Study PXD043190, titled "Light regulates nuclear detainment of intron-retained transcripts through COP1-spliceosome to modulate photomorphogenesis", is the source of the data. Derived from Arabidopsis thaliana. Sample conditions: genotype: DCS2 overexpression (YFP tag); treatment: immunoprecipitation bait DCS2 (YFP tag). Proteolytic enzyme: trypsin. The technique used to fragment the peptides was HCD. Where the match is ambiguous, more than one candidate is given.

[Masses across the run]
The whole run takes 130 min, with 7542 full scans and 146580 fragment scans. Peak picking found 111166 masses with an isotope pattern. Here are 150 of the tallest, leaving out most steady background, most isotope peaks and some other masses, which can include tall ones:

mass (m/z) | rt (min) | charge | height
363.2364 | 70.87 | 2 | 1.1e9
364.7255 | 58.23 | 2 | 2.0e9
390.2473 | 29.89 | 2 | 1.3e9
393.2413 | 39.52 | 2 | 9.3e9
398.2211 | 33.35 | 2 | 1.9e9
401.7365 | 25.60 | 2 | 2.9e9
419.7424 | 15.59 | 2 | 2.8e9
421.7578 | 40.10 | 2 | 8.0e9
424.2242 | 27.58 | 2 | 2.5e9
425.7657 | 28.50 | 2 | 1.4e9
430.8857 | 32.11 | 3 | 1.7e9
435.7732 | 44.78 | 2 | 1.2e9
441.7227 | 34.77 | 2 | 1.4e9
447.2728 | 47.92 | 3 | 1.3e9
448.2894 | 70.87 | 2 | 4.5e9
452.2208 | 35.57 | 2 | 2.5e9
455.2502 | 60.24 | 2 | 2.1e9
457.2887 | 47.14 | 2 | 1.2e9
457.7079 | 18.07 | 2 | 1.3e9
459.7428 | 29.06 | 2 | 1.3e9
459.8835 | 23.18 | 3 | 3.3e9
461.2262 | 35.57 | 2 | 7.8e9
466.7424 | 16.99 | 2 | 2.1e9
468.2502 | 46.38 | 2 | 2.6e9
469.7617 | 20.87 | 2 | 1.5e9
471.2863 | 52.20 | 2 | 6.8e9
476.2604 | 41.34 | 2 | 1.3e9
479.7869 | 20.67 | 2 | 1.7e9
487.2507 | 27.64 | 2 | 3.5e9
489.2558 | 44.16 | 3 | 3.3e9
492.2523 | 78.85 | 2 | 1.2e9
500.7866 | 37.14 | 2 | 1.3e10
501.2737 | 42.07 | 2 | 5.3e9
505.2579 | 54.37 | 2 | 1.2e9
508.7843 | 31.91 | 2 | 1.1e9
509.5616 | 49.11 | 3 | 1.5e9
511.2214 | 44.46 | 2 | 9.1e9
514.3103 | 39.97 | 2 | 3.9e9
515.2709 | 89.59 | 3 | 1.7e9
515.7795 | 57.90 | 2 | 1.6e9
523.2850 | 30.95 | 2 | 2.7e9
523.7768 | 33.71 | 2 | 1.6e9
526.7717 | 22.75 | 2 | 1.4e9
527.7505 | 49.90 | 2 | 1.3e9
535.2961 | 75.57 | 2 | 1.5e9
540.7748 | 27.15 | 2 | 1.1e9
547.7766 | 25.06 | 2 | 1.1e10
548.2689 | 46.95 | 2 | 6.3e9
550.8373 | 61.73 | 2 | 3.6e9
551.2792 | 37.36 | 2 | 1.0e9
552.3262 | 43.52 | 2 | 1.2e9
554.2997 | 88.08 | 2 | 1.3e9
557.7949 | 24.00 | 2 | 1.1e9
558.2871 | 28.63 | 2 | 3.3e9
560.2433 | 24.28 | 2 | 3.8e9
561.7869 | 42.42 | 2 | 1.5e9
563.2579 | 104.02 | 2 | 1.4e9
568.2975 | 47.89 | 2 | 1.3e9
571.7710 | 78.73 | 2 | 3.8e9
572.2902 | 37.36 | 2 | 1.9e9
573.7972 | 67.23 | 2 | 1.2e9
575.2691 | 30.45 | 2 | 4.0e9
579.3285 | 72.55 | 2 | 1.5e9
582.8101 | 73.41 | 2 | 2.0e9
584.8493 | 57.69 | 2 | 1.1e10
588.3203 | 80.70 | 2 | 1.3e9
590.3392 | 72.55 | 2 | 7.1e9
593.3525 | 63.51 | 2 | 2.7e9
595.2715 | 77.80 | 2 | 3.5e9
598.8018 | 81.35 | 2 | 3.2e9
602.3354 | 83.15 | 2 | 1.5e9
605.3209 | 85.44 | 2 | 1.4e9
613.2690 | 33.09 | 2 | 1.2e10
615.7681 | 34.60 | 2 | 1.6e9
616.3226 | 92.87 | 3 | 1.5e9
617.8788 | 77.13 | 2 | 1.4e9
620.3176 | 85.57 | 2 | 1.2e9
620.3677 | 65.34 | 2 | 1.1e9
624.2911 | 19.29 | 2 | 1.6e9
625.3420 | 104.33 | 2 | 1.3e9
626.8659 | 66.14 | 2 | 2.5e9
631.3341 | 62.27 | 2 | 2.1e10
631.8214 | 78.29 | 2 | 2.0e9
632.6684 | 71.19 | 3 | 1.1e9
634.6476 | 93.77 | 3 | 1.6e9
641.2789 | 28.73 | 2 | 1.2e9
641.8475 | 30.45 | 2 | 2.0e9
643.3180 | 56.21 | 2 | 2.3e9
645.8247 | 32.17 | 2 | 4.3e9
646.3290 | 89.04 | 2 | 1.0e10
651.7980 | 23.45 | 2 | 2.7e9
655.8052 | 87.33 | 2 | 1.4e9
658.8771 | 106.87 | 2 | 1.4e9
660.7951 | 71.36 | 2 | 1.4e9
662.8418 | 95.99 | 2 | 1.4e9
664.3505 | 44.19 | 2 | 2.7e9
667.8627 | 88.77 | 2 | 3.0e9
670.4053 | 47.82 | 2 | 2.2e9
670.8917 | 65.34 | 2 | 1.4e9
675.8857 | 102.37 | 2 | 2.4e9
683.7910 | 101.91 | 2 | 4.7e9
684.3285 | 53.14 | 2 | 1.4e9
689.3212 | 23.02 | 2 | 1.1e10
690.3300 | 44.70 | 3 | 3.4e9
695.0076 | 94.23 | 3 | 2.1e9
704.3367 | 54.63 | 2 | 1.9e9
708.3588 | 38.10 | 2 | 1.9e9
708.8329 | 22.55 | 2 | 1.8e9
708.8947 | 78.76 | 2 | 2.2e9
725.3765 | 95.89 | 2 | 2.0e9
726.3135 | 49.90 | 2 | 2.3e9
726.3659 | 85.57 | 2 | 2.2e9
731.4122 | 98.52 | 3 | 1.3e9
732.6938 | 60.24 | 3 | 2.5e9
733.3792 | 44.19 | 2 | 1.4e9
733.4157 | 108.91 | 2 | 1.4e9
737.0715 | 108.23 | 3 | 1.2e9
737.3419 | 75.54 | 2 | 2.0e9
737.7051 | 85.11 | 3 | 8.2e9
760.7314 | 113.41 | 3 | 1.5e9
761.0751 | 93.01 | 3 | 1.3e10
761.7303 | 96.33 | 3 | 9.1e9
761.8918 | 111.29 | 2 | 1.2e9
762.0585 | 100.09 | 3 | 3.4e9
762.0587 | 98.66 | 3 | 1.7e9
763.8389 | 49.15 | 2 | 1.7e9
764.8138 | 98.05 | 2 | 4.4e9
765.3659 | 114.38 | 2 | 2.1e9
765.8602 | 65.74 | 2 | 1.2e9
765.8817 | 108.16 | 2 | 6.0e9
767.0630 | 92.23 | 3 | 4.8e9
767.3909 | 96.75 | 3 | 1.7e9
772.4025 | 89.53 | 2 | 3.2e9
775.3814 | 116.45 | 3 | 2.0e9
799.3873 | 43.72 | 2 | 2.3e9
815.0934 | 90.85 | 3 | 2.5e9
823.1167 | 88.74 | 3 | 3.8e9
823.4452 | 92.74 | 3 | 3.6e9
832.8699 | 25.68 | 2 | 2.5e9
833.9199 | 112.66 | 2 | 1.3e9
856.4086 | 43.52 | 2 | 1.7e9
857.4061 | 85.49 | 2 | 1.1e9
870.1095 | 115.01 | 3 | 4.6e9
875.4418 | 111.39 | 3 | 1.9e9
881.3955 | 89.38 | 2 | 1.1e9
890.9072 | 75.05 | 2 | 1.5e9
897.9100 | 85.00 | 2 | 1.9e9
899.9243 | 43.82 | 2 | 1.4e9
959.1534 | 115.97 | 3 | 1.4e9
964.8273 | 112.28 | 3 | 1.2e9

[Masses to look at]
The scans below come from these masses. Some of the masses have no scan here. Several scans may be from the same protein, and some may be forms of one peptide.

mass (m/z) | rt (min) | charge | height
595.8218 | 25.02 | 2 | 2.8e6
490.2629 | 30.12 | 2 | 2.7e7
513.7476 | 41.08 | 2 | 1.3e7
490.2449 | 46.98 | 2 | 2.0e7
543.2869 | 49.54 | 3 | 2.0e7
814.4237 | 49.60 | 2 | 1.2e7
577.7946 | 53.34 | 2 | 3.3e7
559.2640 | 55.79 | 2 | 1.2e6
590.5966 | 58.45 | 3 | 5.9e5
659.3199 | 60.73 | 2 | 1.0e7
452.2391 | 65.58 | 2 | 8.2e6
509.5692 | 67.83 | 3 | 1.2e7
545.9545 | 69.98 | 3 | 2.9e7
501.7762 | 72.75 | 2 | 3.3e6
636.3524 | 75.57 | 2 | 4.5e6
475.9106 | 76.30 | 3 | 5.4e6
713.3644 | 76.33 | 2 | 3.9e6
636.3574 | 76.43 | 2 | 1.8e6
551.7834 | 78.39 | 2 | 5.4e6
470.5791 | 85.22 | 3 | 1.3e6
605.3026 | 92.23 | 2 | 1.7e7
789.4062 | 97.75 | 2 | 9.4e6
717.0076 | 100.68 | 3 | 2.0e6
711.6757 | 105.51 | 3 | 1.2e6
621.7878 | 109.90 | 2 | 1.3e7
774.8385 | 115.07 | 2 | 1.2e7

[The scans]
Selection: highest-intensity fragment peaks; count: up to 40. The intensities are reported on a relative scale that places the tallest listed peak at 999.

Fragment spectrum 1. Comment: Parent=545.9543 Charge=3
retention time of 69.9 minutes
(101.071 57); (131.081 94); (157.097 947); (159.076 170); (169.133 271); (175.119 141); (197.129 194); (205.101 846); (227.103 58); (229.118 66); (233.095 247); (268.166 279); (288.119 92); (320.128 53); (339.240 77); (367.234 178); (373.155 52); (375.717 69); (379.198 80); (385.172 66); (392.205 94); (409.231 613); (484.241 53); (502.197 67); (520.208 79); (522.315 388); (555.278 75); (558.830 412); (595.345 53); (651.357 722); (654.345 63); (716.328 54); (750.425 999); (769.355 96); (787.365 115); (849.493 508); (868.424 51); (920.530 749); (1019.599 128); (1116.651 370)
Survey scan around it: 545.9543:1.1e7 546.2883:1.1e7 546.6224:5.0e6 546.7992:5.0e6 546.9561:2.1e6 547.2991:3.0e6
Labelled peaks: 175.119 y1+ +R | 409.231 y3+ +PH | 522.315 y4+ +L | 651.357 y5+ +E | 750.425 y6+ +V | 375.717 y6++ | 849.493 y7+ +V | 920.530 y8+ +A | 1019.599 y9+ +V | 1116.651 y10+ +P | 558.830 y10++ | 233.095 b2+ +TM | 320.128 b3+ +S | 520.208 b5+ +AE | 716.328 b7+ +PV | 787.365 b8+ +A | 392.205 y3-NH3+ | 373.155 b4-H2O+ | 502.197 b5-H2O+ | 769.355 b8-H2O+ | 868.424 b9-H2O+ | 205.101 a2+ | 131.081 int(SA-CO) | 159.076 int(SA) | 169.133 int(PV-CO) | 197.129 int(PV) | 227.103 int(EP) | 229.118 int(VE) | 268.166 int(PVA) | 288.119 int(SAE) | 367.234 int(PVAV) | 385.172 int(SAEP) | 595.345 int(PVAVVE)
Peptide matches:
#1 TMSAEPVAVVELPHR [99%]
Source protein: Carotenoid 9,10(9',10')-cleavage dioxygenase 1 (CCD1, O65572)

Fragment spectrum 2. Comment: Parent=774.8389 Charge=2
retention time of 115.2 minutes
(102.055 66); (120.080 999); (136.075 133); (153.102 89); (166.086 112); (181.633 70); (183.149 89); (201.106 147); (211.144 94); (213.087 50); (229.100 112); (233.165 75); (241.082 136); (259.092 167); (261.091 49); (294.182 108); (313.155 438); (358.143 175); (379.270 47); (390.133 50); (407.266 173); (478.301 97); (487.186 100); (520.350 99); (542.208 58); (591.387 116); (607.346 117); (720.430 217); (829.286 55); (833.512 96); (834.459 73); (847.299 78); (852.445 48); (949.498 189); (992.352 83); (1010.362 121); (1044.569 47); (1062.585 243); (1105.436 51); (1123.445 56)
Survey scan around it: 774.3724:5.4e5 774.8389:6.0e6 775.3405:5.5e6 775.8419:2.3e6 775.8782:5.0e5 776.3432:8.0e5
Labelled peaks: 166.086 y1+ +F | 313.155 y2+ +F | 847.299 b8+ | 1010.362 b9+ +Y | 1123.445 b10+ +L | 213.087 b2-H2O+ | 542.208 b5-H2O+ | 829.286 b8-H2O+ | 992.352 b9-H2O+ | 1105.436 b10-H2O+ | 102.055 a1+ | 241.082 int(EE-H2O) | 259.092 int(EE) | 120.080 imm(F) | 136.075 imm(Y)
Peptide matches:
#1 ETAEEDDGYLIFF [90%]
Source protein: Carotenoid 9,10(9',10')-cleavage dioxygenase 1 (CCD1, O65572)

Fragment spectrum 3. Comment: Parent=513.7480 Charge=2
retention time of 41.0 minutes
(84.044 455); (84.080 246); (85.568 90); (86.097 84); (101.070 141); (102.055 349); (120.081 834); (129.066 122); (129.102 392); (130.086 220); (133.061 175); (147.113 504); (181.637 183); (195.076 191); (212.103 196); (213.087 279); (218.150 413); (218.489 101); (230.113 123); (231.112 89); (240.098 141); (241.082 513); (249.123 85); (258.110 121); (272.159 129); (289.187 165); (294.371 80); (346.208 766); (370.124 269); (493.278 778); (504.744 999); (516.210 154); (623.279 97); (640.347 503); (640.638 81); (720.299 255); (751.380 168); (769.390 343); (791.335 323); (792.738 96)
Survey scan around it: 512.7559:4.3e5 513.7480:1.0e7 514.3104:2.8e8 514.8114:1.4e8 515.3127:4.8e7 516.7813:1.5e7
Labelled peaks: 147.113 y1+ +K | 218.150 y2+ +A | 289.187 y3+ +A | 346.208 y4+ +G | 493.278 y5+ +F | 640.347 y6+ +F | 769.390 y7+ +E | 258.110 b2+ +QE | 129.102 y1-H2O+ | 130.086 y1-NH3+ | 272.159 y3-NH3+ | 751.380 y7-H2O+ | 240.098 b2-H2O+ | 241.082 b2-NH3+ | 370.124 b3-NH3+ | 516.210 b4-H2O+ | 720.299 b6-H2O+ | 791.335 b7-H2O+ | 101.070 a1+ | 230.113 a2+ | 504.744 p-H2O++ | 129.066 int(GA) | 84.044 imm(E-H2O) | 84.080 imm(K-NH3) | 102.055 imm(E) | 120.081 imm(F)
Peptide matches:
#1 QEEFFGAAK [99%]
Source protein: Carotenoid 9,10(9',10')-cleavage dioxygenase 1 (CCD1, O65572)

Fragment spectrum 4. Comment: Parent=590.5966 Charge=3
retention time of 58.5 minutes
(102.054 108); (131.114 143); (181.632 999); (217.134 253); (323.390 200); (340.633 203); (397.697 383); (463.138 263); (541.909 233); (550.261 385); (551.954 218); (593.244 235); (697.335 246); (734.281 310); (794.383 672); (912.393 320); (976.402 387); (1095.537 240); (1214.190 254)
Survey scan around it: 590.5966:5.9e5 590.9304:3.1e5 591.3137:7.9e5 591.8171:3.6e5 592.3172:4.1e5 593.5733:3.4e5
Labelled peaks: 550.261 y4+ | 697.335 y5+ +F | 794.383 y6+ +P | 397.697 y6++ | 734.281 b6+ | 976.402 b8+ +LE | 102.054 imm(E)
Peptide matches:
#1 GERM[+15.9949]EDLEPFYPDR [90%]
Source protein: Signal recognition particle subunit SRP54, chloroplastic (FFC, P37107)

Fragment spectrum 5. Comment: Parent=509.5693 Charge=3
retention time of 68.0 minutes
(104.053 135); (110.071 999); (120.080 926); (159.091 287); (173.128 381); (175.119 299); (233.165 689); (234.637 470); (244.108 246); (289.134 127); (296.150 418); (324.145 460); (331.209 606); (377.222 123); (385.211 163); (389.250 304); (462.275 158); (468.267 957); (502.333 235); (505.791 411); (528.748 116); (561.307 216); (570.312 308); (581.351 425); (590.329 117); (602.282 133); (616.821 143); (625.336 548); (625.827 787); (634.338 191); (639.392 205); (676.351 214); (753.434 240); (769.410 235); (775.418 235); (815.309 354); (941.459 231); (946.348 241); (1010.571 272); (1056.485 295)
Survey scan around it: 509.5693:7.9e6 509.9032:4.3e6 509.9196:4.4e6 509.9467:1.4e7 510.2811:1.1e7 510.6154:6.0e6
Labelled peaks: 175.119 y1+ +R | 331.209 y3+ +GV | 468.267 y4+ +H | 234.637 y4++ | 581.351 y5+ +I | 769.410 y7+ +GM | 385.211 y7++ | 941.459 y9+ +GD | 1056.485 y10+ +D | 528.748 y10++ | 602.282 y11++ +F | 324.145 b2+ +HW | 815.309 b7+ | 946.348 b8+ +M | 296.150 a2+ | 104.053 imm(M) | 110.071 imm(H) | 120.080 imm(F) | 159.091 imm(W)
Peptide matches:
#1 HWFDGDGMIHGVR [99%]
Source protein: Carotenoid 9,10(9',10')-cleavage dioxygenase 1 (CCD1, O65572)

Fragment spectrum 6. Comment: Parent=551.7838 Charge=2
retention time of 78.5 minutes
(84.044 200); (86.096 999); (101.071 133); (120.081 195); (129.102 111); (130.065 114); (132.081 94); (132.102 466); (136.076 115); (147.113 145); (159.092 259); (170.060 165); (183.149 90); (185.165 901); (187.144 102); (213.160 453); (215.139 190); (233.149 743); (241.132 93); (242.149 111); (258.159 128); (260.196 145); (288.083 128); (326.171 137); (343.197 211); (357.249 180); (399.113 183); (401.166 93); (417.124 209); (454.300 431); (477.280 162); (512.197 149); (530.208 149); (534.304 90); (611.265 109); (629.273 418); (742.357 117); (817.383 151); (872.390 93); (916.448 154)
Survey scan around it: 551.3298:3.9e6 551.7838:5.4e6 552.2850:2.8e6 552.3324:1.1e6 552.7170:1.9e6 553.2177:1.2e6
Labelled peaks: 132.102 y1+ +L | 233.149 y2+ +T | 213.160 b2+ +VL | 629.273 b6+ | 742.357 b7+ +L | 215.139 y2-H2O+ | 343.197 y3-H2O+ | 611.265 b6-H2O+ | 185.165 a2+ | 242.149 int(LQ) | 288.083 int(DGD) | 401.166 int(DGDL) | 417.124 int(EDGD) | 84.044 imm(E-H2O) | 86.096 imm(L/I) | 101.071 imm(Q)
Peptide matches:
#1 VLEDGDLQTL [99%]
Source protein: Carotenoid 9,10(9',10')-cleavage dioxygenase 1 (CCD1, O65572)

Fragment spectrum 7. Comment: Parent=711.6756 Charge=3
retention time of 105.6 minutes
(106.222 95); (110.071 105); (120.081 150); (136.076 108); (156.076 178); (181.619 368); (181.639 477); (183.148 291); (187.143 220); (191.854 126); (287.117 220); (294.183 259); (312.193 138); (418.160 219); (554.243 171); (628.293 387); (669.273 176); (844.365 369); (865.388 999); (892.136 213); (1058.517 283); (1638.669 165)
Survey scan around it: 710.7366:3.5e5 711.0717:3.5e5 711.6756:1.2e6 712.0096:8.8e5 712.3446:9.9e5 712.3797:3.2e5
Labelled peaks: 156.076 y1+ +H | 287.117 y2+ +M | 418.160 y3+ +M | 628.293 y5+ +PI | 844.365 y7+ +SE | 1058.517 y9+ +TI | 554.243 b5+ | 669.273 b6+ +D | 865.388 b8+ +PV | 294.183 int(PVP) | 312.193 int(PIT) | 110.071 imm(H)
Peptide matches:
#1 DGIMHDPVPITISEPIMMH [99%]
Source protein: Carotenoid 9,10(9',10')-cleavage dioxygenase 1 (CCD1, O65572)

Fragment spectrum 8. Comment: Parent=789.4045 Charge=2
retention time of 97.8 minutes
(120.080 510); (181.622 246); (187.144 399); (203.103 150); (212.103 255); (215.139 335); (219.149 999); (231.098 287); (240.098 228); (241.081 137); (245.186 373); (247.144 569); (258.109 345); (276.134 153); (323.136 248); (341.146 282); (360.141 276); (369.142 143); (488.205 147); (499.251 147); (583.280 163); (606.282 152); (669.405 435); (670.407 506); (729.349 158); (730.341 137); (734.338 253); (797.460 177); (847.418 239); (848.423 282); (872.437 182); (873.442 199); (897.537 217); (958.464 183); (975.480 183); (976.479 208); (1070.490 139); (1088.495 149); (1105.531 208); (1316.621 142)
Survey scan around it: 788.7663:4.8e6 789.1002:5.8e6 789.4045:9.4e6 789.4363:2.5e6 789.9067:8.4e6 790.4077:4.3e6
Labelled peaks: 245.186 y2+ +LI | 247.144 b2+ +FV | 606.282 b5+ +TEE | 734.338 b6+ +Q | 847.418 b7+ +L | 975.480 b8+ +Q | 958.464 b8-NH3+ | 219.149 a2+ | 360.141 int(TEE) | 499.251 int(EQLQ) | 120.080 imm(F) | 976.479 b8+ 13C
Peptide matches:
#1 FVTEEQLQEQTLI [99%]
Source protein: Carotenoid 9,10(9',10')-cleavage dioxygenase 1 (CCD1, O65572)

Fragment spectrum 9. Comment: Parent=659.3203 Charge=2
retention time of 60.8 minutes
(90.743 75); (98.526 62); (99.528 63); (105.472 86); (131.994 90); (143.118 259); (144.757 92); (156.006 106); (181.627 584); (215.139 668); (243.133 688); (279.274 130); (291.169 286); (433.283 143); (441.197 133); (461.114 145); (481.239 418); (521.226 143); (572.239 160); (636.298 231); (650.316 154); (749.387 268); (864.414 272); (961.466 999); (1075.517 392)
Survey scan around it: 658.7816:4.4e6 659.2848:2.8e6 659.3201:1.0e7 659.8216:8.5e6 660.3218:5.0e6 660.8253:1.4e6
Labelled peaks: 291.169 y3+ +SGK | 636.298 y6+ +DMV | 749.387 y7+ +L | 864.414 y8+ +D | 961.466 y9+ +P | 481.239 y9++ | 1075.517 y10+ +N | 243.133 b2+ +LE | 215.139 a2+ | 650.316 p-H2O++ | 441.197 int(PDLD) | 572.239 int(PDLDM)
Peptide matches:
#1 LENPDLDMVSGK [99%]
Source protein: Carotenoid 9,10(9',10')-cleavage dioxygenase 1 (CCD1, O65572)

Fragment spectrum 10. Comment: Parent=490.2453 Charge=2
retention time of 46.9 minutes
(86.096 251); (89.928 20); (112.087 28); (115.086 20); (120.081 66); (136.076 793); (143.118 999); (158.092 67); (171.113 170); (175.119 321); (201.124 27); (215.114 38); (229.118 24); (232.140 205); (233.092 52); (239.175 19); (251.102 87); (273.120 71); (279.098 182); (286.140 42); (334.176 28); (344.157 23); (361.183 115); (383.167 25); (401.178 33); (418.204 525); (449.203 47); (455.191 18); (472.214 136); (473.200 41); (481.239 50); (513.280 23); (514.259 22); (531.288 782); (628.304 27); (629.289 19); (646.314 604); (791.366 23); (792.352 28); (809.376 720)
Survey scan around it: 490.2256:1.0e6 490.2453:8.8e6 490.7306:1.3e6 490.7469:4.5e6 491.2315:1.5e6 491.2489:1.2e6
Labelled peaks: 175.119 y1+ +R | 232.140 y2+ +G | 361.183 y3+ +E | 418.204 y4+ +G | 531.288 y5+ +L | 646.314 y6+ +D | 809.376 y7+ +Y | 171.113 b2+ +GI | 334.176 b3+ +Y | 449.203 b4+ +D | 158.092 y1-NH3+ | 215.114 y2-NH3+ | 344.157 y3-NH3+ | 401.178 y4-NH3+ | 513.280 y5-H2O+ | 514.259 y5-NH3+ | 628.304 y6-H2O+ | 629.289 y6-NH3+ | 791.366 y7-H2O+ | 792.352 y7-NH3+ | 143.118 a2+ | 481.239 p-H2O++ | 201.124 int(DL-CO) | 229.118 int(DL) | 251.102 int(YD-CO) | 279.098 int(YD) | 286.140 int(DLG) | 86.096 imm(L/I) | 112.087 imm(R-NH3) | 136.076 imm(Y)
Peptide matches:
#1 GIYDLGEGR [99%]
Source protein: Carotenoid 9,10(9',10')-cleavage dioxygenase 1 (CCD1, O65572)

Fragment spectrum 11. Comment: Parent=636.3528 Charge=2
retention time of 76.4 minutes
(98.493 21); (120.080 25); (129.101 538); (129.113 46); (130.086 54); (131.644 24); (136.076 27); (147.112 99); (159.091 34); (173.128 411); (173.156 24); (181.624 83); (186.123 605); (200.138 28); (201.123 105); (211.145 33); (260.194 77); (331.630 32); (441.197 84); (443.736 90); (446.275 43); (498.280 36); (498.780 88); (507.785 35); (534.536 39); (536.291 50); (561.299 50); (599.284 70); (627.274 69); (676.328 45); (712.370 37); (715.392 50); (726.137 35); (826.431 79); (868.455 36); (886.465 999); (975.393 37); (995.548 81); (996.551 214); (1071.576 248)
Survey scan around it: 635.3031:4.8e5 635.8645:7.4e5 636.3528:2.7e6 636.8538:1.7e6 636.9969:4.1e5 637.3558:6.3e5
Labelled peaks: 147.112 y1+ +K | 260.194 y2+ +L | 446.275 y3+ +W | 561.299 y4+ +D | 676.328 y5+ +D | 886.465 y7+ +PL | 443.736 y7++ | 507.785 y8++ +K | 1071.576 y9+ +G | 536.291 y9++ | 201.123 b2+ +SI | 826.431 b8+ | 129.101 y1-H2O+ | 130.086 y1-NH3+ | 868.455 y7-H2O+ | 996.551 y8-H2O+ | 498.780 y8-H2O++ | 173.128 a2+ | 186.123 int(GK) | 211.145 int(PL) | 441.197 int(PLDD) | 627.274 int(PLDDW) | 159.091 imm(W)
Peptide matches:
#1 SIGKPLDDWLK [99%]
Source protein: UDP-glucose 6-dehydrogenase 2 (UGD2, Q9LIA8)

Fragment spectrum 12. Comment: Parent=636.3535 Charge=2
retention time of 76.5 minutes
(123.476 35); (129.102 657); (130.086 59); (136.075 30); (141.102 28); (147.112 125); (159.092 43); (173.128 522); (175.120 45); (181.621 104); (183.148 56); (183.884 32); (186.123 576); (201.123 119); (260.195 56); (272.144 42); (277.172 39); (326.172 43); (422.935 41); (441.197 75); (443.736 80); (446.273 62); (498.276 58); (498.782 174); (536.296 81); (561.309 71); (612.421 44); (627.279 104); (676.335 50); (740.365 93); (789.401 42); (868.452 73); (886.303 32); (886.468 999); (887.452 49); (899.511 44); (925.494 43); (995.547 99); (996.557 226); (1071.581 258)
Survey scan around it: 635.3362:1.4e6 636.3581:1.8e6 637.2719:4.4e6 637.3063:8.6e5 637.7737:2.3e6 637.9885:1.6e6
The same precursor as scan 11 and at about the same time. The peaks in common include that scan's y2+, y3+, y4+, y5+, y7+, y7++, y9+ and y9++.
Labelled peaks: 147.112 y1+ +K | 260.195 y2+ +L | 446.273 y3+ +W | 561.309 y4+ +D | 676.335 y5+ +D | 789.401 y6+ +L | 886.468 y7+ +P | 443.736 y7++ | 1071.581 y9+ +GK | 536.296 y9++ | 201.123 b2+ +SI | 129.102 y1-H2O+ | 130.086 y1-NH3+ | 868.452 y7-H2O+ | 996.557 y8-H2O+ | 498.782 y8-H2O++ | 173.128 a2+ | 186.123 int(GK) | 326.172 int(PLD) | 441.197 int(PLDD) | 627.279 int(PLDDW) | 740.365 int(PLDDWL) | 159.092 imm(W)
Peptide matches:
#1 SIGKPLDDWLK [99%]
Source protein: UDP-glucose 6-dehydrogenase 2 (UGD2, Q9LIA8)

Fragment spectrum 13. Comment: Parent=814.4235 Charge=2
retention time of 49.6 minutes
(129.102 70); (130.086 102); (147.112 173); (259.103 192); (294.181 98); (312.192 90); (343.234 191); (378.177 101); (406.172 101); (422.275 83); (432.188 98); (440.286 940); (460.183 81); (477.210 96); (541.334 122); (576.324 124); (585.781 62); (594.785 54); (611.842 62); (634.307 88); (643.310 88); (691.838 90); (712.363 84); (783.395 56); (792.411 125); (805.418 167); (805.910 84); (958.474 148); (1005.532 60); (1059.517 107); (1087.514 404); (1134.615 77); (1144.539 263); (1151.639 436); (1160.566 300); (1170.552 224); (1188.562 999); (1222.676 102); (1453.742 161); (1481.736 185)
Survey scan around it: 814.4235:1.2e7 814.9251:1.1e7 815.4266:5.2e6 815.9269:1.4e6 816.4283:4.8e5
Labelled peaks: 147.112 y1+ +K | 343.234 y3+ +PV | 440.286 y4+ +P | 541.334 y5+ +T | 1151.639 y10+ | 576.324 y10++ | 1222.676 y11+ +A | 611.842 y11++ | 259.103 b3+ +SGN | 406.172 b4+ +F | 477.210 b5+ +A | 958.474 b9+ | 1087.514 b10+ +E | 1188.562 b11+ +T | 594.785 b11++ | 643.310 b12++ +P | 691.838 b13++ +P | 1481.736 b14+ +V | 129.102 y1-H2O+ | 130.086 y1-NH3+ | 422.275 y4-H2O+ | 1134.615 y10-NH3+ | 460.183 b5-NH3+ | 1170.552 b11-H2O+ | 585.781 b11-H2O++ | 634.307 b12-H2O++ | 378.177 a4+ | 1059.517 a10+ | 1160.566 a11+ | 1453.742 a14+ | 805.418 p-H2O++ | 805.910 p-NH3++ | 294.181 int(PPV) | 712.363 int(PIRDET)
Peptide matches:
#1 SGNFAPIRDETPPVK [99%]
Source protein: Carotenoid 9,10(9',10')-cleavage dioxygenase 1 (CCD1, O65572)

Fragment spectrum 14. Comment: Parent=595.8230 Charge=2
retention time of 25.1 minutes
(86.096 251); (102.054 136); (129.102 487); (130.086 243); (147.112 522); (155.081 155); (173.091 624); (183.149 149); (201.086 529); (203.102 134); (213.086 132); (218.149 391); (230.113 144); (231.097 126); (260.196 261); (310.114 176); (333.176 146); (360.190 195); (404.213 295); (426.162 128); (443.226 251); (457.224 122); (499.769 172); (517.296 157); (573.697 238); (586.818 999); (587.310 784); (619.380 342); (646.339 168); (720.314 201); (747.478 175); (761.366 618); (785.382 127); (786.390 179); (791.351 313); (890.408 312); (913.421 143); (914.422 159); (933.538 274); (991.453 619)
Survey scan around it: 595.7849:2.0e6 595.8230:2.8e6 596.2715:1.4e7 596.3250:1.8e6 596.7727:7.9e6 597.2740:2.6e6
Labelled peaks: 147.112 y1+ +K | 260.196 y2+ +I | 619.380 y5+ +PYV | 747.478 y6+ +K | 933.538 y8+ +AD | 129.102 y1-H2O+ | 130.086 y1-NH3+ | 426.162 b4-H2O+ | 914.422 b8-NH3+ | 457.224 b8-H2O++ | 230.113 a2+ | 586.818 p-H2O++ | 587.310 p-NH3++ | 360.190 int(PYV) | 86.096 imm(L/I) | 102.054 imm(E)
Peptide matches:
#1 QEADKPYVIK [99%]
Source protein: Carotenoid 9,10(9',10')-cleavage dioxygenase 1 (CCD1, O65572)

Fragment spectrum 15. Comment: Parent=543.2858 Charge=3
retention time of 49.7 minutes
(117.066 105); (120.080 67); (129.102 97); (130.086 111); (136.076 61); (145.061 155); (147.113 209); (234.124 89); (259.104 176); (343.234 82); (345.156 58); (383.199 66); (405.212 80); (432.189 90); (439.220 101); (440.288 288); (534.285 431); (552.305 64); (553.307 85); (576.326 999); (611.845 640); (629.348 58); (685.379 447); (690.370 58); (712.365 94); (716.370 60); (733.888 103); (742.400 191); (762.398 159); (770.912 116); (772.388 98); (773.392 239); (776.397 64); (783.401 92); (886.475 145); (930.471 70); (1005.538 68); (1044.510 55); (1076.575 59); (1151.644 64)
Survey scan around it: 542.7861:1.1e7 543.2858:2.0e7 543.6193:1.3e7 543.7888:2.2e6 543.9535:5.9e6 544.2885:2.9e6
Same neutral mass as scan 13, in a different charge state and at about the same time. Shared peaks include scan 13's b3+, y1+, y3+, y4+, y10+, y10++ and y11++.
Labelled peaks: 147.113 y1+ +K | 343.234 y3+ +PV | 440.288 y4+ +P | 1151.644 y10+ | 576.326 y10++ | 611.845 y11++ +A | 685.379 y12++ +F | 742.400 y13++ +N | 770.912 y14++ +G | 145.061 b2+ +SG | 259.104 b3+ +N | 129.102 y1-H2O+ | 130.086 y1-NH3+ | 733.888 y13-NH3++ | 762.398 y14-NH3++ | 117.066 a2+ | 712.365 int(PIRDET) | 120.080 imm(F)
Peptide matches:
#1 SGNFAPIRDETPPVK [99%]
Source protein: Carotenoid 9,10(9',10')-cleavage dioxygenase 1 (CCD1, O65572)

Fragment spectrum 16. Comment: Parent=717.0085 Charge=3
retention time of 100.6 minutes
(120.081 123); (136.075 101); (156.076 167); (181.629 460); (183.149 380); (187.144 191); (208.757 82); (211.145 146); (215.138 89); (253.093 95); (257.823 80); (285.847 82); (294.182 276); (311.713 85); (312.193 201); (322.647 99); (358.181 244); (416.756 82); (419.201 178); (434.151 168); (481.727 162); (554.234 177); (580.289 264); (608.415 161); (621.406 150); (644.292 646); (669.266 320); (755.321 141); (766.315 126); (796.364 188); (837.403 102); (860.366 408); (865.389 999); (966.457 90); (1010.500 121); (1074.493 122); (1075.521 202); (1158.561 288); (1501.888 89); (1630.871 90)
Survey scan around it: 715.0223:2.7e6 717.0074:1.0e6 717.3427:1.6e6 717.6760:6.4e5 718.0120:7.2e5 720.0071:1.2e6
Compared with scan 7, this peptide measures about 16.00 Da heavier. Recurring here: scan 7's b5+, b6+, b8+ and y1+. Moved by the same mass: scan 7's y3+ to 434.151, y5+ to 644.292, y7+ to 860.366, y9+ to 1074.493.
Labelled peaks: 156.076 y1+ +H | 434.151 y3+ +MM[+15.9949] | 644.292 y5+ +PI | 322.647 y5++ | 860.366 y7+ +SE | 1074.493 y9+ +TI | 554.234 b5+ | 669.266 b6+ +D | 766.315 b7+ +P | 865.389 b8+ +V | 481.727 b9++ +P | 1075.521 b10+ +I | 580.289 y5-CH4SO+ | 755.321 y6-H2O+ | 796.364 y7-CH4SO+ | 1010.500 y9-CH4SO+ | 1158.561 b11-H2O+ | 183.149 int(PI-CO) | 187.144 int(IT-CO) | 211.145 int(PI) | 215.138 int(IT) | 253.093 int(HD) | 294.182 int(PVP) | 312.193 int(PIT)
Peptide matches:
#1 DGIMHDPVPITISEPIMM[+15.9949]H [55%]
#2 DGIMHDPVPITISEPIM[+15.9949]MH [45%]
Localization is not certain.
Source protein: Carotenoid 9,10(9',10')-cleavage dioxygenase 1 (CCD1, O65572)

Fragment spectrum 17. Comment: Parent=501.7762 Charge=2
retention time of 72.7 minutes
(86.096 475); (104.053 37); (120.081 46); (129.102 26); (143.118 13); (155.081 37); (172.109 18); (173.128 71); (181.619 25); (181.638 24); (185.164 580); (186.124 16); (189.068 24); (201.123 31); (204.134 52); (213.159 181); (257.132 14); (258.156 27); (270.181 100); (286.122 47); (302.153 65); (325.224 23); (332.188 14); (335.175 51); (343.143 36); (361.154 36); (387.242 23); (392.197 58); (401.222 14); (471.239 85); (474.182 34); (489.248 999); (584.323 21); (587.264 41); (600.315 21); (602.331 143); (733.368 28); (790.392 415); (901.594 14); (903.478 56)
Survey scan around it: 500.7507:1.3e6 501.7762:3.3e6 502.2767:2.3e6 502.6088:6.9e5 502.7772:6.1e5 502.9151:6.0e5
Labelled peaks: 204.134 y2+ +GK | 335.175 y3+ +M | 392.197 y4+ +G | 489.248 y5+ +P | 602.331 y6+ +I | 733.368 y7+ +M | 790.392 y8+ +G | 903.478 y9+ +L | 213.159 b2+ +VL | 270.181 b3+ +G | 401.222 b4+ +M | 129.102 y1-H2O+ | 186.124 y2-H2O+ | 185.164 a2+ | 155.081 int(PG) | 189.068 int(GM) | 286.122 int(PGM) | 302.153 int(LGM) | 343.143 int(PGMG) | 86.096 imm(L/I) | 104.053 imm(M)
Peptide matches:
#1 VLGMIPGMGK [99%]
Source protein: Signal recognition particle subunit SRP54, chloroplastic (FFC, P37107)

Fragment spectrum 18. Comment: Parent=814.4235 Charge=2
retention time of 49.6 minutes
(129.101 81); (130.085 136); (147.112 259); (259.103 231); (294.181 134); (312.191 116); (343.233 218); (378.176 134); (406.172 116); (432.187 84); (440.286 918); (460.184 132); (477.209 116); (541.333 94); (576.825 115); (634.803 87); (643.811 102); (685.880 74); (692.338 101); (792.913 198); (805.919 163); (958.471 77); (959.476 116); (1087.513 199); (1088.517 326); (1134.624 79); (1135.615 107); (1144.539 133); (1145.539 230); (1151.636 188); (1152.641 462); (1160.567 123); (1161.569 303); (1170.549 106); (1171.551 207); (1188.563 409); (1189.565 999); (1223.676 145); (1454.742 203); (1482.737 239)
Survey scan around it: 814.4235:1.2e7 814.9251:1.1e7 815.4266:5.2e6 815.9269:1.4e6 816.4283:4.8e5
Same precursor as scan 13 and at about the same time. Recurring here: that scan's b9+, b10+, b11+, y1+, y3+, y4+, y5+ and y10+.
Labelled peaks: 147.112 y1+ +K | 343.233 y3+ +PV | 440.286 y4+ +P | 541.333 y5+ +T | 1151.636 y10+ | 259.103 b3+ +SGN | 406.172 b4+ +F | 477.209 b5+ +A | 958.471 b9+ | 1087.513 b10+ +E | 1188.563 b11+ +T | 129.101 y1-H2O+ | 130.085 y1-NH3+ | 460.184 b5-NH3+ | 1170.549 b11-H2O+ | 634.803 b12-NH3++ | 378.176 a4+ | 1160.567 a11+ | 294.181 int(PPV)
Peptide matches:
#1 SGNFAPIRDETPPVK [99%]
Source protein: Carotenoid 9,10(9',10')-cleavage dioxygenase 1 (CCD1, O65572)

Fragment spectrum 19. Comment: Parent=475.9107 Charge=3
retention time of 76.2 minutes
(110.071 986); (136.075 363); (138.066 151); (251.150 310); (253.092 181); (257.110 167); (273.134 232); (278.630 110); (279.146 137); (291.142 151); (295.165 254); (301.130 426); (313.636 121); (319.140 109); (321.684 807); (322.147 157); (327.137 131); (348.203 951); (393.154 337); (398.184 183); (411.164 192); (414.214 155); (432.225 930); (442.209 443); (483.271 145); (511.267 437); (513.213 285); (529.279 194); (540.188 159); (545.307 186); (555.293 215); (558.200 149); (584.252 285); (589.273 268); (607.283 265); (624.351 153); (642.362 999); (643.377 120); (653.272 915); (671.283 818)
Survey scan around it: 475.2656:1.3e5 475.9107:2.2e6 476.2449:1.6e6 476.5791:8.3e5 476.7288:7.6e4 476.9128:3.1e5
Labelled peaks: 295.165 y2+ +YL | 432.225 y3+ +H | 545.307 y4+ +L | 642.362 y5+ +P | 321.684 y5++ | 398.184 b3+ +LM[+15.9949]H | 513.213 b4+ +D | 257.110 b4++ | 584.252 b5+ +A | 671.283 b6+ +S | 414.214 y3-H2O+ | 607.283 b6-CH4SO+ | 653.272 b6-H2O+ | 327.137 b6-H2O++ | 251.150 int(LH) | 253.092 int(HD) | 273.134 int(HY-CO) | 301.130 int(HY) | 348.203 int(PLH) | 411.164 int(HDAS) | 511.267 int(PLHY) | 110.071 imm(H) | 136.075 imm(Y)
Peptide matches:
#1 LM[+15.9949]HDASLPLHYL [99%]
Source protein: Carotenoid 9,10(9',10')-cleavage dioxygenase 1 (CCD1, O65572)

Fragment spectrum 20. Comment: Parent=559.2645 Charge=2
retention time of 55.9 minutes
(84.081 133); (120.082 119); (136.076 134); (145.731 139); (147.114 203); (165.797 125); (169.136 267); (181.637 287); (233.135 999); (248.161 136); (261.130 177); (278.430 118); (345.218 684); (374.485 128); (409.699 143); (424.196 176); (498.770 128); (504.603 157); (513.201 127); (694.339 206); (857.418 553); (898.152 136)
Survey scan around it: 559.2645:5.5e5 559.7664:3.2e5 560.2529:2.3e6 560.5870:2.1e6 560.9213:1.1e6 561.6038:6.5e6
Labelled peaks: 147.114 y1+ +K | 248.161 y2+ +T | 345.218 y3+ +P | 694.339 y6+ +SFD | 857.418 y7+ +Y | 261.130 b2+ +M[+15.9949]I | 424.196 b3+ +Y | 233.135 a2+ | 84.081 imm(K-NH3) | 120.082 imm(F) | 136.076 imm(Y)
Peptide matches:
#1 M[+15.9949]IYSFDPTK [99%]
Source protein: Carotenoid 9,10(9',10')-cleavage dioxygenase 1 (CCD1, O65572)

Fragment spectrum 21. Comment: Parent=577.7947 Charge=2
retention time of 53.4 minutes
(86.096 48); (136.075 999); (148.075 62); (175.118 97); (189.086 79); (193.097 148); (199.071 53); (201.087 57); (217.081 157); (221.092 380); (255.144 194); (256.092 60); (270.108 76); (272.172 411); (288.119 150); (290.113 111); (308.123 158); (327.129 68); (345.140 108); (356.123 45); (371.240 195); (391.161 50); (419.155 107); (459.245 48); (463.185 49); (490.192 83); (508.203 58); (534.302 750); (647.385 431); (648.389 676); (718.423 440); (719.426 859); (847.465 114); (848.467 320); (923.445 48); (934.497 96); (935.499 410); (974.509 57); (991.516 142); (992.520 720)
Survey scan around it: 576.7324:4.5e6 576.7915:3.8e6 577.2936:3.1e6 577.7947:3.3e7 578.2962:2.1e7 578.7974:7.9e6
Labelled peaks: 175.118 y1+ +R | 272.172 y2+ +P | 371.240 y3+ +V | 534.302 y4+ +Y | 647.385 y5+ +I | 718.423 y6+ +A | 847.465 y7+ +E | 934.497 y8+ +S | 991.516 y9+ +G | 221.092 b2+ +YG | 308.123 b3+ +S | 508.203 b5+ +EA | 255.144 y2-NH3+ | 290.113 b3-H2O+ | 419.155 b4-H2O+ | 490.192 b5-H2O+ | 193.097 a2+ | 189.086 int(SE-CO) | 199.071 int(SE-H2O) | 201.087 int(EA) | 217.081 int(SE) | 270.108 int(SEA-H2O) | 288.119 int(SEA) | 345.140 int(GSEA) | 86.096 imm(L/I) | 136.075 imm(Y)
Peptide matches:
#1 YGSEAIYVPR [99%]
Source protein: Carotenoid 9,10(9',10')-cleavage dioxygenase 1 (CCD1, O65572)

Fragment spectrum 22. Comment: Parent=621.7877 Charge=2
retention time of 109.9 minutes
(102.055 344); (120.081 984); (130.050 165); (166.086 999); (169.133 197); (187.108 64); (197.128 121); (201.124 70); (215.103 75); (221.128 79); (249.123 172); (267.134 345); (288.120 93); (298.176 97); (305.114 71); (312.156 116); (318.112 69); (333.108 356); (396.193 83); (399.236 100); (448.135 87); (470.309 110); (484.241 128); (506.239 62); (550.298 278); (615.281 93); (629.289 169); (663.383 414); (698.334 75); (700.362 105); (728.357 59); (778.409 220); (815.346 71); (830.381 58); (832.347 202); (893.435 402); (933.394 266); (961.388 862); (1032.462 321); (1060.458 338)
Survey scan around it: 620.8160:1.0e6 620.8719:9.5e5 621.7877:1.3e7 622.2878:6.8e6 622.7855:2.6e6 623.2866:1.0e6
Labelled peaks: 166.086 y1+ +F | 267.134 y2+ +T | 832.347 y7+ | 215.103 b2+ +VD | 312.156 b3+ +P | 698.334 b7+ | 249.123 y2-H2O+ | 396.193 y3-H2O+ | 187.108 a2+ | 288.120 int(TGE) | 298.176 int(PVT) | 318.112 int(GEM) | 484.241 int(PVTGE) | 615.281 int(PVTGEM) | 102.055 imm(E) | 120.081 imm(F)
Peptide matches:
#1 VDPVTGEMFTF [99%]
Source protein: Carotenoid 9,10(9',10')-cleavage dioxygenase 1 (CCD1, O65572)

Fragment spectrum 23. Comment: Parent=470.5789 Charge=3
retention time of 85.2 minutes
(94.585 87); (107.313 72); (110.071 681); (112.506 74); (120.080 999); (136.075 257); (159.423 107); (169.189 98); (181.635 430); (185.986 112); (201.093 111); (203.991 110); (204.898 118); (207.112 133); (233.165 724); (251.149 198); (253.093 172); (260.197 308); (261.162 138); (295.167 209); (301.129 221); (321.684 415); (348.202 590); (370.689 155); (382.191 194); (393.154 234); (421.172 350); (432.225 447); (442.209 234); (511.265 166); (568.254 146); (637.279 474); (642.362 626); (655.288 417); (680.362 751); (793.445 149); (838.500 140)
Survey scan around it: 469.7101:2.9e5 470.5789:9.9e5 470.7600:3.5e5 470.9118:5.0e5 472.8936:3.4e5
Relative to scan 19, this peptide measures about 16.00 Da lighter. The peaks in common include scan 19's y2+, y3+, y5+ and y5++. Shifted by that mass: that scan's b3+ to 382.191, b5+ to 568.254, b6+ to 655.288.
Labelled peaks: 295.167 y2+ +YL | 432.225 y3+ +H | 642.362 y5+ +PL | 321.684 y5++ | 382.191 b3+ +LMH | 568.254 b5+ +DA | 655.288 b6+ +S | 637.279 b6-H2O+ | 348.202 int(PLH) | 511.265 int(PLHY) | 110.071 imm(H) | 136.075 imm(Y)
Peptide matches:
#1 LMHDASLPLHYL [99%]
Source protein: Carotenoid 9,10(9',10')-cleavage dioxygenase 1 (CCD1, O65572)

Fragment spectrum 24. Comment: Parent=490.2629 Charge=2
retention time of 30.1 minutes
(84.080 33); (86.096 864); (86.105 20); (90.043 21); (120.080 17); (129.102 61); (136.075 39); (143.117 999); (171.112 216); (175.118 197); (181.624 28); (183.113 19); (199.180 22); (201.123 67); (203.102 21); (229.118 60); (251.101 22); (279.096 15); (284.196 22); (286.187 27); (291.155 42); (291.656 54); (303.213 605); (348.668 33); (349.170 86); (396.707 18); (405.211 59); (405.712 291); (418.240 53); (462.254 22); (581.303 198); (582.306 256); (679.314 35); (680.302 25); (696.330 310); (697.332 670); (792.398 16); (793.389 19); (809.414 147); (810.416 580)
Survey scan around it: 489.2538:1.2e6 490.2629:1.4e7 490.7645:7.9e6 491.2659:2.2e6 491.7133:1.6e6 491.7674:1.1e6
Labelled peaks: 175.118 y1+ +R | 303.213 y2+ +K | 418.240 y3+ +D | 581.303 y4+ +Y | 291.155 y4++ | 696.330 y5+ +D | 348.668 y5++ | 809.414 y6+ +I | 405.211 y6++ | 171.112 b2+ +GI | 284.196 b3+ +I | 286.187 y2-NH3+ | 143.117 a2+ | 201.123 int(ID-CO) | 229.118 int(ID) | 251.101 int(DY-CO) | 279.096 int(DY) | 84.080 imm(K-NH3) | 86.096 imm(L/I) | 136.075 imm(Y)
Peptide matches:
#1 GIIDYDKR [99%]
Source protein: Carotenoid 9,10(9',10')-cleavage dioxygenase 1 (CCD1, O65572)

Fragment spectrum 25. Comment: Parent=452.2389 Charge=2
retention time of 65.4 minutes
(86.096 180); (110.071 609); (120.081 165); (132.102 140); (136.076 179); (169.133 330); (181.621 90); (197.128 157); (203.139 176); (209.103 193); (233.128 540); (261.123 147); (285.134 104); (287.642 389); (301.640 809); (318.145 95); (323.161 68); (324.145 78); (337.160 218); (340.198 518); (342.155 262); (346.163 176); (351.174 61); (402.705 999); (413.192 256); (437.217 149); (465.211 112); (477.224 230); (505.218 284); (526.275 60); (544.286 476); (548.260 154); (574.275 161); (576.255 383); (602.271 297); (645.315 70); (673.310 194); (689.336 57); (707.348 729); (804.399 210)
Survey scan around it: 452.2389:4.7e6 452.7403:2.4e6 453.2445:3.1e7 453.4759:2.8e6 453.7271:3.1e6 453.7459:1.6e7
Labelled peaks: 132.102 y1+ +L | 203.139 y2+ +A | 340.198 y3+ +H | 544.286 y5+ +GF | 707.348 y6+ +Y | 804.399 y7+ +P | 402.705 y7++ | 197.128 b2+ +VP | 351.174 b6++ | 169.133 a2+ | 209.103 int(HA) | 233.128 int(PY-CO) | 261.123 int(PY) | 285.134 int(FH) | 318.145 int(PYG) | 342.155 int(GFH) | 413.192 int(GFHA) | 465.211 int(PYGF) | 505.218 int(YGFH) | 602.271 int(PYGFH) | 673.310 int(PYGFHA) | 86.096 imm(L/I) | 110.071 imm(H) | 120.081 imm(F) | 136.076 imm(Y)
Peptide matches:
#1 VPYGFHAL [99%]
Source protein: Carotenoid 9,10(9',10')-cleavage dioxygenase 1 (CCD1, O65572)

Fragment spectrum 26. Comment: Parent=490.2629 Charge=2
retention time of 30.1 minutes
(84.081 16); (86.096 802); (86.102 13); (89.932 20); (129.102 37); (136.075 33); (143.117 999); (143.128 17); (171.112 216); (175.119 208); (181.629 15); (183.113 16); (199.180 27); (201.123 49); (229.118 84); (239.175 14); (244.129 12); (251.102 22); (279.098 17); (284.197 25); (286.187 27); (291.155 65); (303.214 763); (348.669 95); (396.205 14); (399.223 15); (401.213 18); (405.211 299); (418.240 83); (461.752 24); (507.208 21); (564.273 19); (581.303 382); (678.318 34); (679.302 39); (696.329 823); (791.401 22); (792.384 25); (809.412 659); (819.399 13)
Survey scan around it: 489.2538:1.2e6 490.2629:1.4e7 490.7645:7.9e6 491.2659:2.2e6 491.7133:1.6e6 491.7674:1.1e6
Same precursor as scan 24 and at about the same time. Recurring here: that scan's y2+, y3+, y4+, y4++, y5+, y5++, y6+ and y6++.
Labelled peaks: 175.119 y1+ +R | 303.214 y2+ +K | 418.240 y3+ +D | 581.303 y4+ +Y | 291.155 y4++ | 696.329 y5+ +D | 348.669 y5++ | 809.412 y6+ +I | 405.211 y6++ | 461.752 y7++ +I | 171.112 b2+ +GI | 284.197 b3+ +I | 399.223 b4+ +D | 286.187 y2-NH3+ | 401.213 y3-NH3+ | 564.273 y4-NH3+ | 678.318 y5-H2O+ | 679.302 y5-NH3+ | 791.401 y6-H2O+ | 792.384 y6-NH3+ | 396.205 y6-H2O++ | 143.117 a2+ | 201.123 int(ID-CO) | 229.118 int(ID) | 244.129 int(DK) | 251.102 int(DY-CO) | 279.098 int(DY) | 507.208 int(IDYD) | 84.081 imm(K-NH3) | 86.096 imm(L/I) | 136.075 imm(Y)
Peptide matches:
#1 GIIDYDKR [99%]
Source protein: Carotenoid 9,10(9',10')-cleavage dioxygenase 1 (CCD1, O65572)

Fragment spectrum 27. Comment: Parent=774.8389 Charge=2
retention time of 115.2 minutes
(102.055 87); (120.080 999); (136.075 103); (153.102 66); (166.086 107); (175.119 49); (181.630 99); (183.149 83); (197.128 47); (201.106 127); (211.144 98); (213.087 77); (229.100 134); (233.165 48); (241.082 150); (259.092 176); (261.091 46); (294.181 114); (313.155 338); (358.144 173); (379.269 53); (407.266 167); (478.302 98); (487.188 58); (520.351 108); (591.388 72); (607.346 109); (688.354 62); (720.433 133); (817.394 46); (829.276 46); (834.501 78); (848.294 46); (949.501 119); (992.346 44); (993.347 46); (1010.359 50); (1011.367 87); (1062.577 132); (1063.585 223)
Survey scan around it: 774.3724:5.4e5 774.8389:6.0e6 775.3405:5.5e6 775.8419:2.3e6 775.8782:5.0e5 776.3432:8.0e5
The same precursor as scan 2 and at about the same time. The peaks in common include scan 2's b9+, y1+ and y2+.
Labelled peaks: 166.086 y1+ +F | 313.155 y2+ +F | 1010.359 b9+ | 213.087 b2-H2O+ | 829.276 b8-H2O+ | 992.346 b9-H2O+ | 102.055 a1+ | 120.080 imm(F) | 136.075 imm(Y) | 993.347 b9-H2O+ 13C
Peptide matches:
#1 ETAEEDDGYLIFF [85%]
#2 something unlisted [15%]
Source protein: Carotenoid 9,10(9',10')-cleavage dioxygenase 1 (CCD1, O65572)

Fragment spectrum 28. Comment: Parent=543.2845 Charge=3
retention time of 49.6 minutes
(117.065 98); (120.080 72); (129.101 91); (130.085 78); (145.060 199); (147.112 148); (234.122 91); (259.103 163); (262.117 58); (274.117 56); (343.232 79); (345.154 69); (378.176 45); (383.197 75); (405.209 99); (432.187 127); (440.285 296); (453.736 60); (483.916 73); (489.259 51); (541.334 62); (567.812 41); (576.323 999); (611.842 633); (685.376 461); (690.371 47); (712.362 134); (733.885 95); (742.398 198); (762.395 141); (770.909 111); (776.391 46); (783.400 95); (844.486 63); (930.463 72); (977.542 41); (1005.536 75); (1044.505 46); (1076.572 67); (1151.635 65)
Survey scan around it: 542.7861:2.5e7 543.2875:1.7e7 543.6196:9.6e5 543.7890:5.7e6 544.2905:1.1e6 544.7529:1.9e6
The same neutral mass as scan 13, at another charge and at about the same time. Shared peaks include that scan's b3+, y1+, y3+, y4+, y5+, y10+, y10++ and y11++.
Labelled peaks: 147.112 y1+ +K | 343.232 y3+ +PV | 440.285 y4+ +P | 541.334 y5+ +T | 1151.635 y10+ | 576.323 y10++ | 611.842 y11++ +A | 685.376 y12++ +F | 742.398 y13++ +N | 770.909 y14++ +G | 145.060 b2+ +SG | 259.103 b3+ +N | 129.101 y1-H2O+ | 130.085 y1-NH3+ | 567.812 y10-NH3++ | 733.885 y13-NH3++ | 762.395 y14-NH3++ | 117.065 a2+ | 234.122 int(NF-CO) | 262.117 int(NF) | 712.362 int(PIRDET) | 120.080 imm(F)
Peptide matches:
#1 SGNFAPIRDETPPVK [99%]
Source protein: Carotenoid 9,10(9',10')-cleavage dioxygenase 1 (CCD1, O65572)

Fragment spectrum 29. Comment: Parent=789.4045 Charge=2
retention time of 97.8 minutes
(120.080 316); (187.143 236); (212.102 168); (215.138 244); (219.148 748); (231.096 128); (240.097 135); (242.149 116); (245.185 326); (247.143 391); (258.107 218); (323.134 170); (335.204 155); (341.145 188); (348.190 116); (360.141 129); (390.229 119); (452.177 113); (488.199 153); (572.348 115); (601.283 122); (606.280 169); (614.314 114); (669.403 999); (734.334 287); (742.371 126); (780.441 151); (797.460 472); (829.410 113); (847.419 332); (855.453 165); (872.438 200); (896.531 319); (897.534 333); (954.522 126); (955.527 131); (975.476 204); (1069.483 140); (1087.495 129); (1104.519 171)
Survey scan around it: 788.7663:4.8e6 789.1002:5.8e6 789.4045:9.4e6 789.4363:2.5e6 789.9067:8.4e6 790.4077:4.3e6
Same precursor as scan 8 and at about the same time. The peaks in common include that scan's b2+, b5+, b6+, b7+, b8+ and y2+.
Labelled peaks: 245.185 y2+ +LI | 247.143 b2+ +FV | 348.190 b3+ +T | 606.280 b5+ +EE | 734.334 b6+ +Q | 847.419 b7+ +L | 975.476 b8+ +Q | 1104.519 b9+ +E | 954.522 y8-H2O+ | 829.410 b7-H2O+ | 1087.495 b9-NH3+ | 219.148 a2+ | 360.141 int(TEE) | 488.199 int(TEEQ) | 120.080 imm(F) | 955.527 y8-H2O+ 13C
Peptide matches:
#1 FVTEEQLQEQTLI [99%]
Source protein: Carotenoid 9,10(9',10')-cleavage dioxygenase 1 (CCD1, O65572)

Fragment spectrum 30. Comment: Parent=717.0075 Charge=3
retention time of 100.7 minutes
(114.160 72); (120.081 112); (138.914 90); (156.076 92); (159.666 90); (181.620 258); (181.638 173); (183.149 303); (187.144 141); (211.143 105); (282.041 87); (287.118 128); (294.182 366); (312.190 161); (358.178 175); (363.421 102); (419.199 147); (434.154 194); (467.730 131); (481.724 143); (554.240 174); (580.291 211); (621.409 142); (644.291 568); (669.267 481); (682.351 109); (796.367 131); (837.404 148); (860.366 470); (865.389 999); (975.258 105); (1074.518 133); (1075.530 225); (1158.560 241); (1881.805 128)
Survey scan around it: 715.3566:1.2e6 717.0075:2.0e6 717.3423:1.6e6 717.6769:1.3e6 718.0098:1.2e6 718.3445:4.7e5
Relative to scan 7, the neutral mass is about 16.00 Da heavier. Recurring here: that scan's b5+, b6+, b8+, y1+ and y2+. Moved by the same mass: scan 7's y3+ to 434.154, y5+ to 644.291, y7+ to 860.366.
Labelled peaks: 156.076 y1+ +H | 287.118 y2+ +M | 434.154 y3+ +M[+15.9949] | 644.291 y5+ +PI | 860.366 y7+ +SE | 554.240 b5+ | 669.267 b6+ +D | 865.389 b8+ +PV | 481.724 b9++ +P | 1075.530 b10+ +I | 580.291 y5-CH4SO+ | 796.367 y7-CH4SO+ | 1158.560 b11-H2O+ | 183.149 int(PI-CO) | 211.143 int(PI) | 294.182 int(PVP) | 312.190 int(PIT) | 358.178 int(PIM[+15.9949])
Peptide matches:
#1 DGIMHDPVPITISEPIM[+15.9949]MH [95%]
Source protein: Carotenoid 9,10(9',10')-cleavage dioxygenase 1 (CCD1, O65572)

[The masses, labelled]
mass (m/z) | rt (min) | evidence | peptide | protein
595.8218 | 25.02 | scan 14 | QEADKPYVIK | CCD1
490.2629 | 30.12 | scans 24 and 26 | GIIDYDKR | CCD1
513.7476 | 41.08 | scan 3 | QEEFFGAAK | CCD1
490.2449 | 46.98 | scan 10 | GIYDLGEGR | CCD1
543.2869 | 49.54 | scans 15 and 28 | SGNFAPIRDETPPVK | CCD1
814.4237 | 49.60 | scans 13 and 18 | SGNFAPIRDETPPVK | CCD1
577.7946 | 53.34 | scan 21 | YGSEAIYVPR | CCD1
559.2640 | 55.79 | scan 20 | M[+15.9949]IYSFDPTK | CCD1
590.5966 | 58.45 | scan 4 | GERM[+15.9949]EDLEPFYPDR | FFC
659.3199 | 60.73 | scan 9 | LENPDLDMVSGK | CCD1
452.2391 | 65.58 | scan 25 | VPYGFHAL | CCD1
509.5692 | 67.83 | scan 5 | HWFDGDGMIHGVR | CCD1
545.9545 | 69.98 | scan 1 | TMSAEPVAVVELPHR | CCD1
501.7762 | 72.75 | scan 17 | VLGMIPGMGK | FFC
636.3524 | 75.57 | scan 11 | SIGKPLDDWLK | UGD2
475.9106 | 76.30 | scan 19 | LM[+15.9949]HDASLPLHYL | CCD1
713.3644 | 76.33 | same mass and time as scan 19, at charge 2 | LM[+15.9949]HDASLPLHYL | CCD1
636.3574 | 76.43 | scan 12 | SIGKPLDDWLK | UGD2
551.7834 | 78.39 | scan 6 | VLEDGDLQTL | CCD1
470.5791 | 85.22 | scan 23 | LMHDASLPLHYL | CCD1
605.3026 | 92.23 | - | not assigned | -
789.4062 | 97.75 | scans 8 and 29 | FVTEEQLQEQTLI | CCD1
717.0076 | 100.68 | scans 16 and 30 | DGIMHDPVPITISEPIM[+15.9949]MH | CCD1
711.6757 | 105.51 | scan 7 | DGIMHDPVPITISEPIMMH | CCD1
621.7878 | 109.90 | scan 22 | VDPVTGEMFTF | CCD1
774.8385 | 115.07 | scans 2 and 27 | ETAEEDDGYLIFF | CCD1

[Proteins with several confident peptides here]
- Scans 1, 2, 3, 5, 6, 7, 8, 9, 10, 13, 14, 15, 16, 18, 19, 20, 21, 22, 23, 24, 25, 26, 27, 28, 29 and 30: 17 peptides of Carotenoid 9,10(9',10')-cleavage dioxygenase 1 (CCD1, O65572). These scans cover residues 37-63, 95-107, 127-135, 187-214, 225-235, 252-270, 299-307, 354-365, 454-485 and 503-538 of its 538 residues.
- Scans 4 and 17: 2 peptides of Signal recognition particle subunit SRP54, chloroplastic (FFC, P37107). These scans cover residues 351-364 and 424-433 of its 564 residues.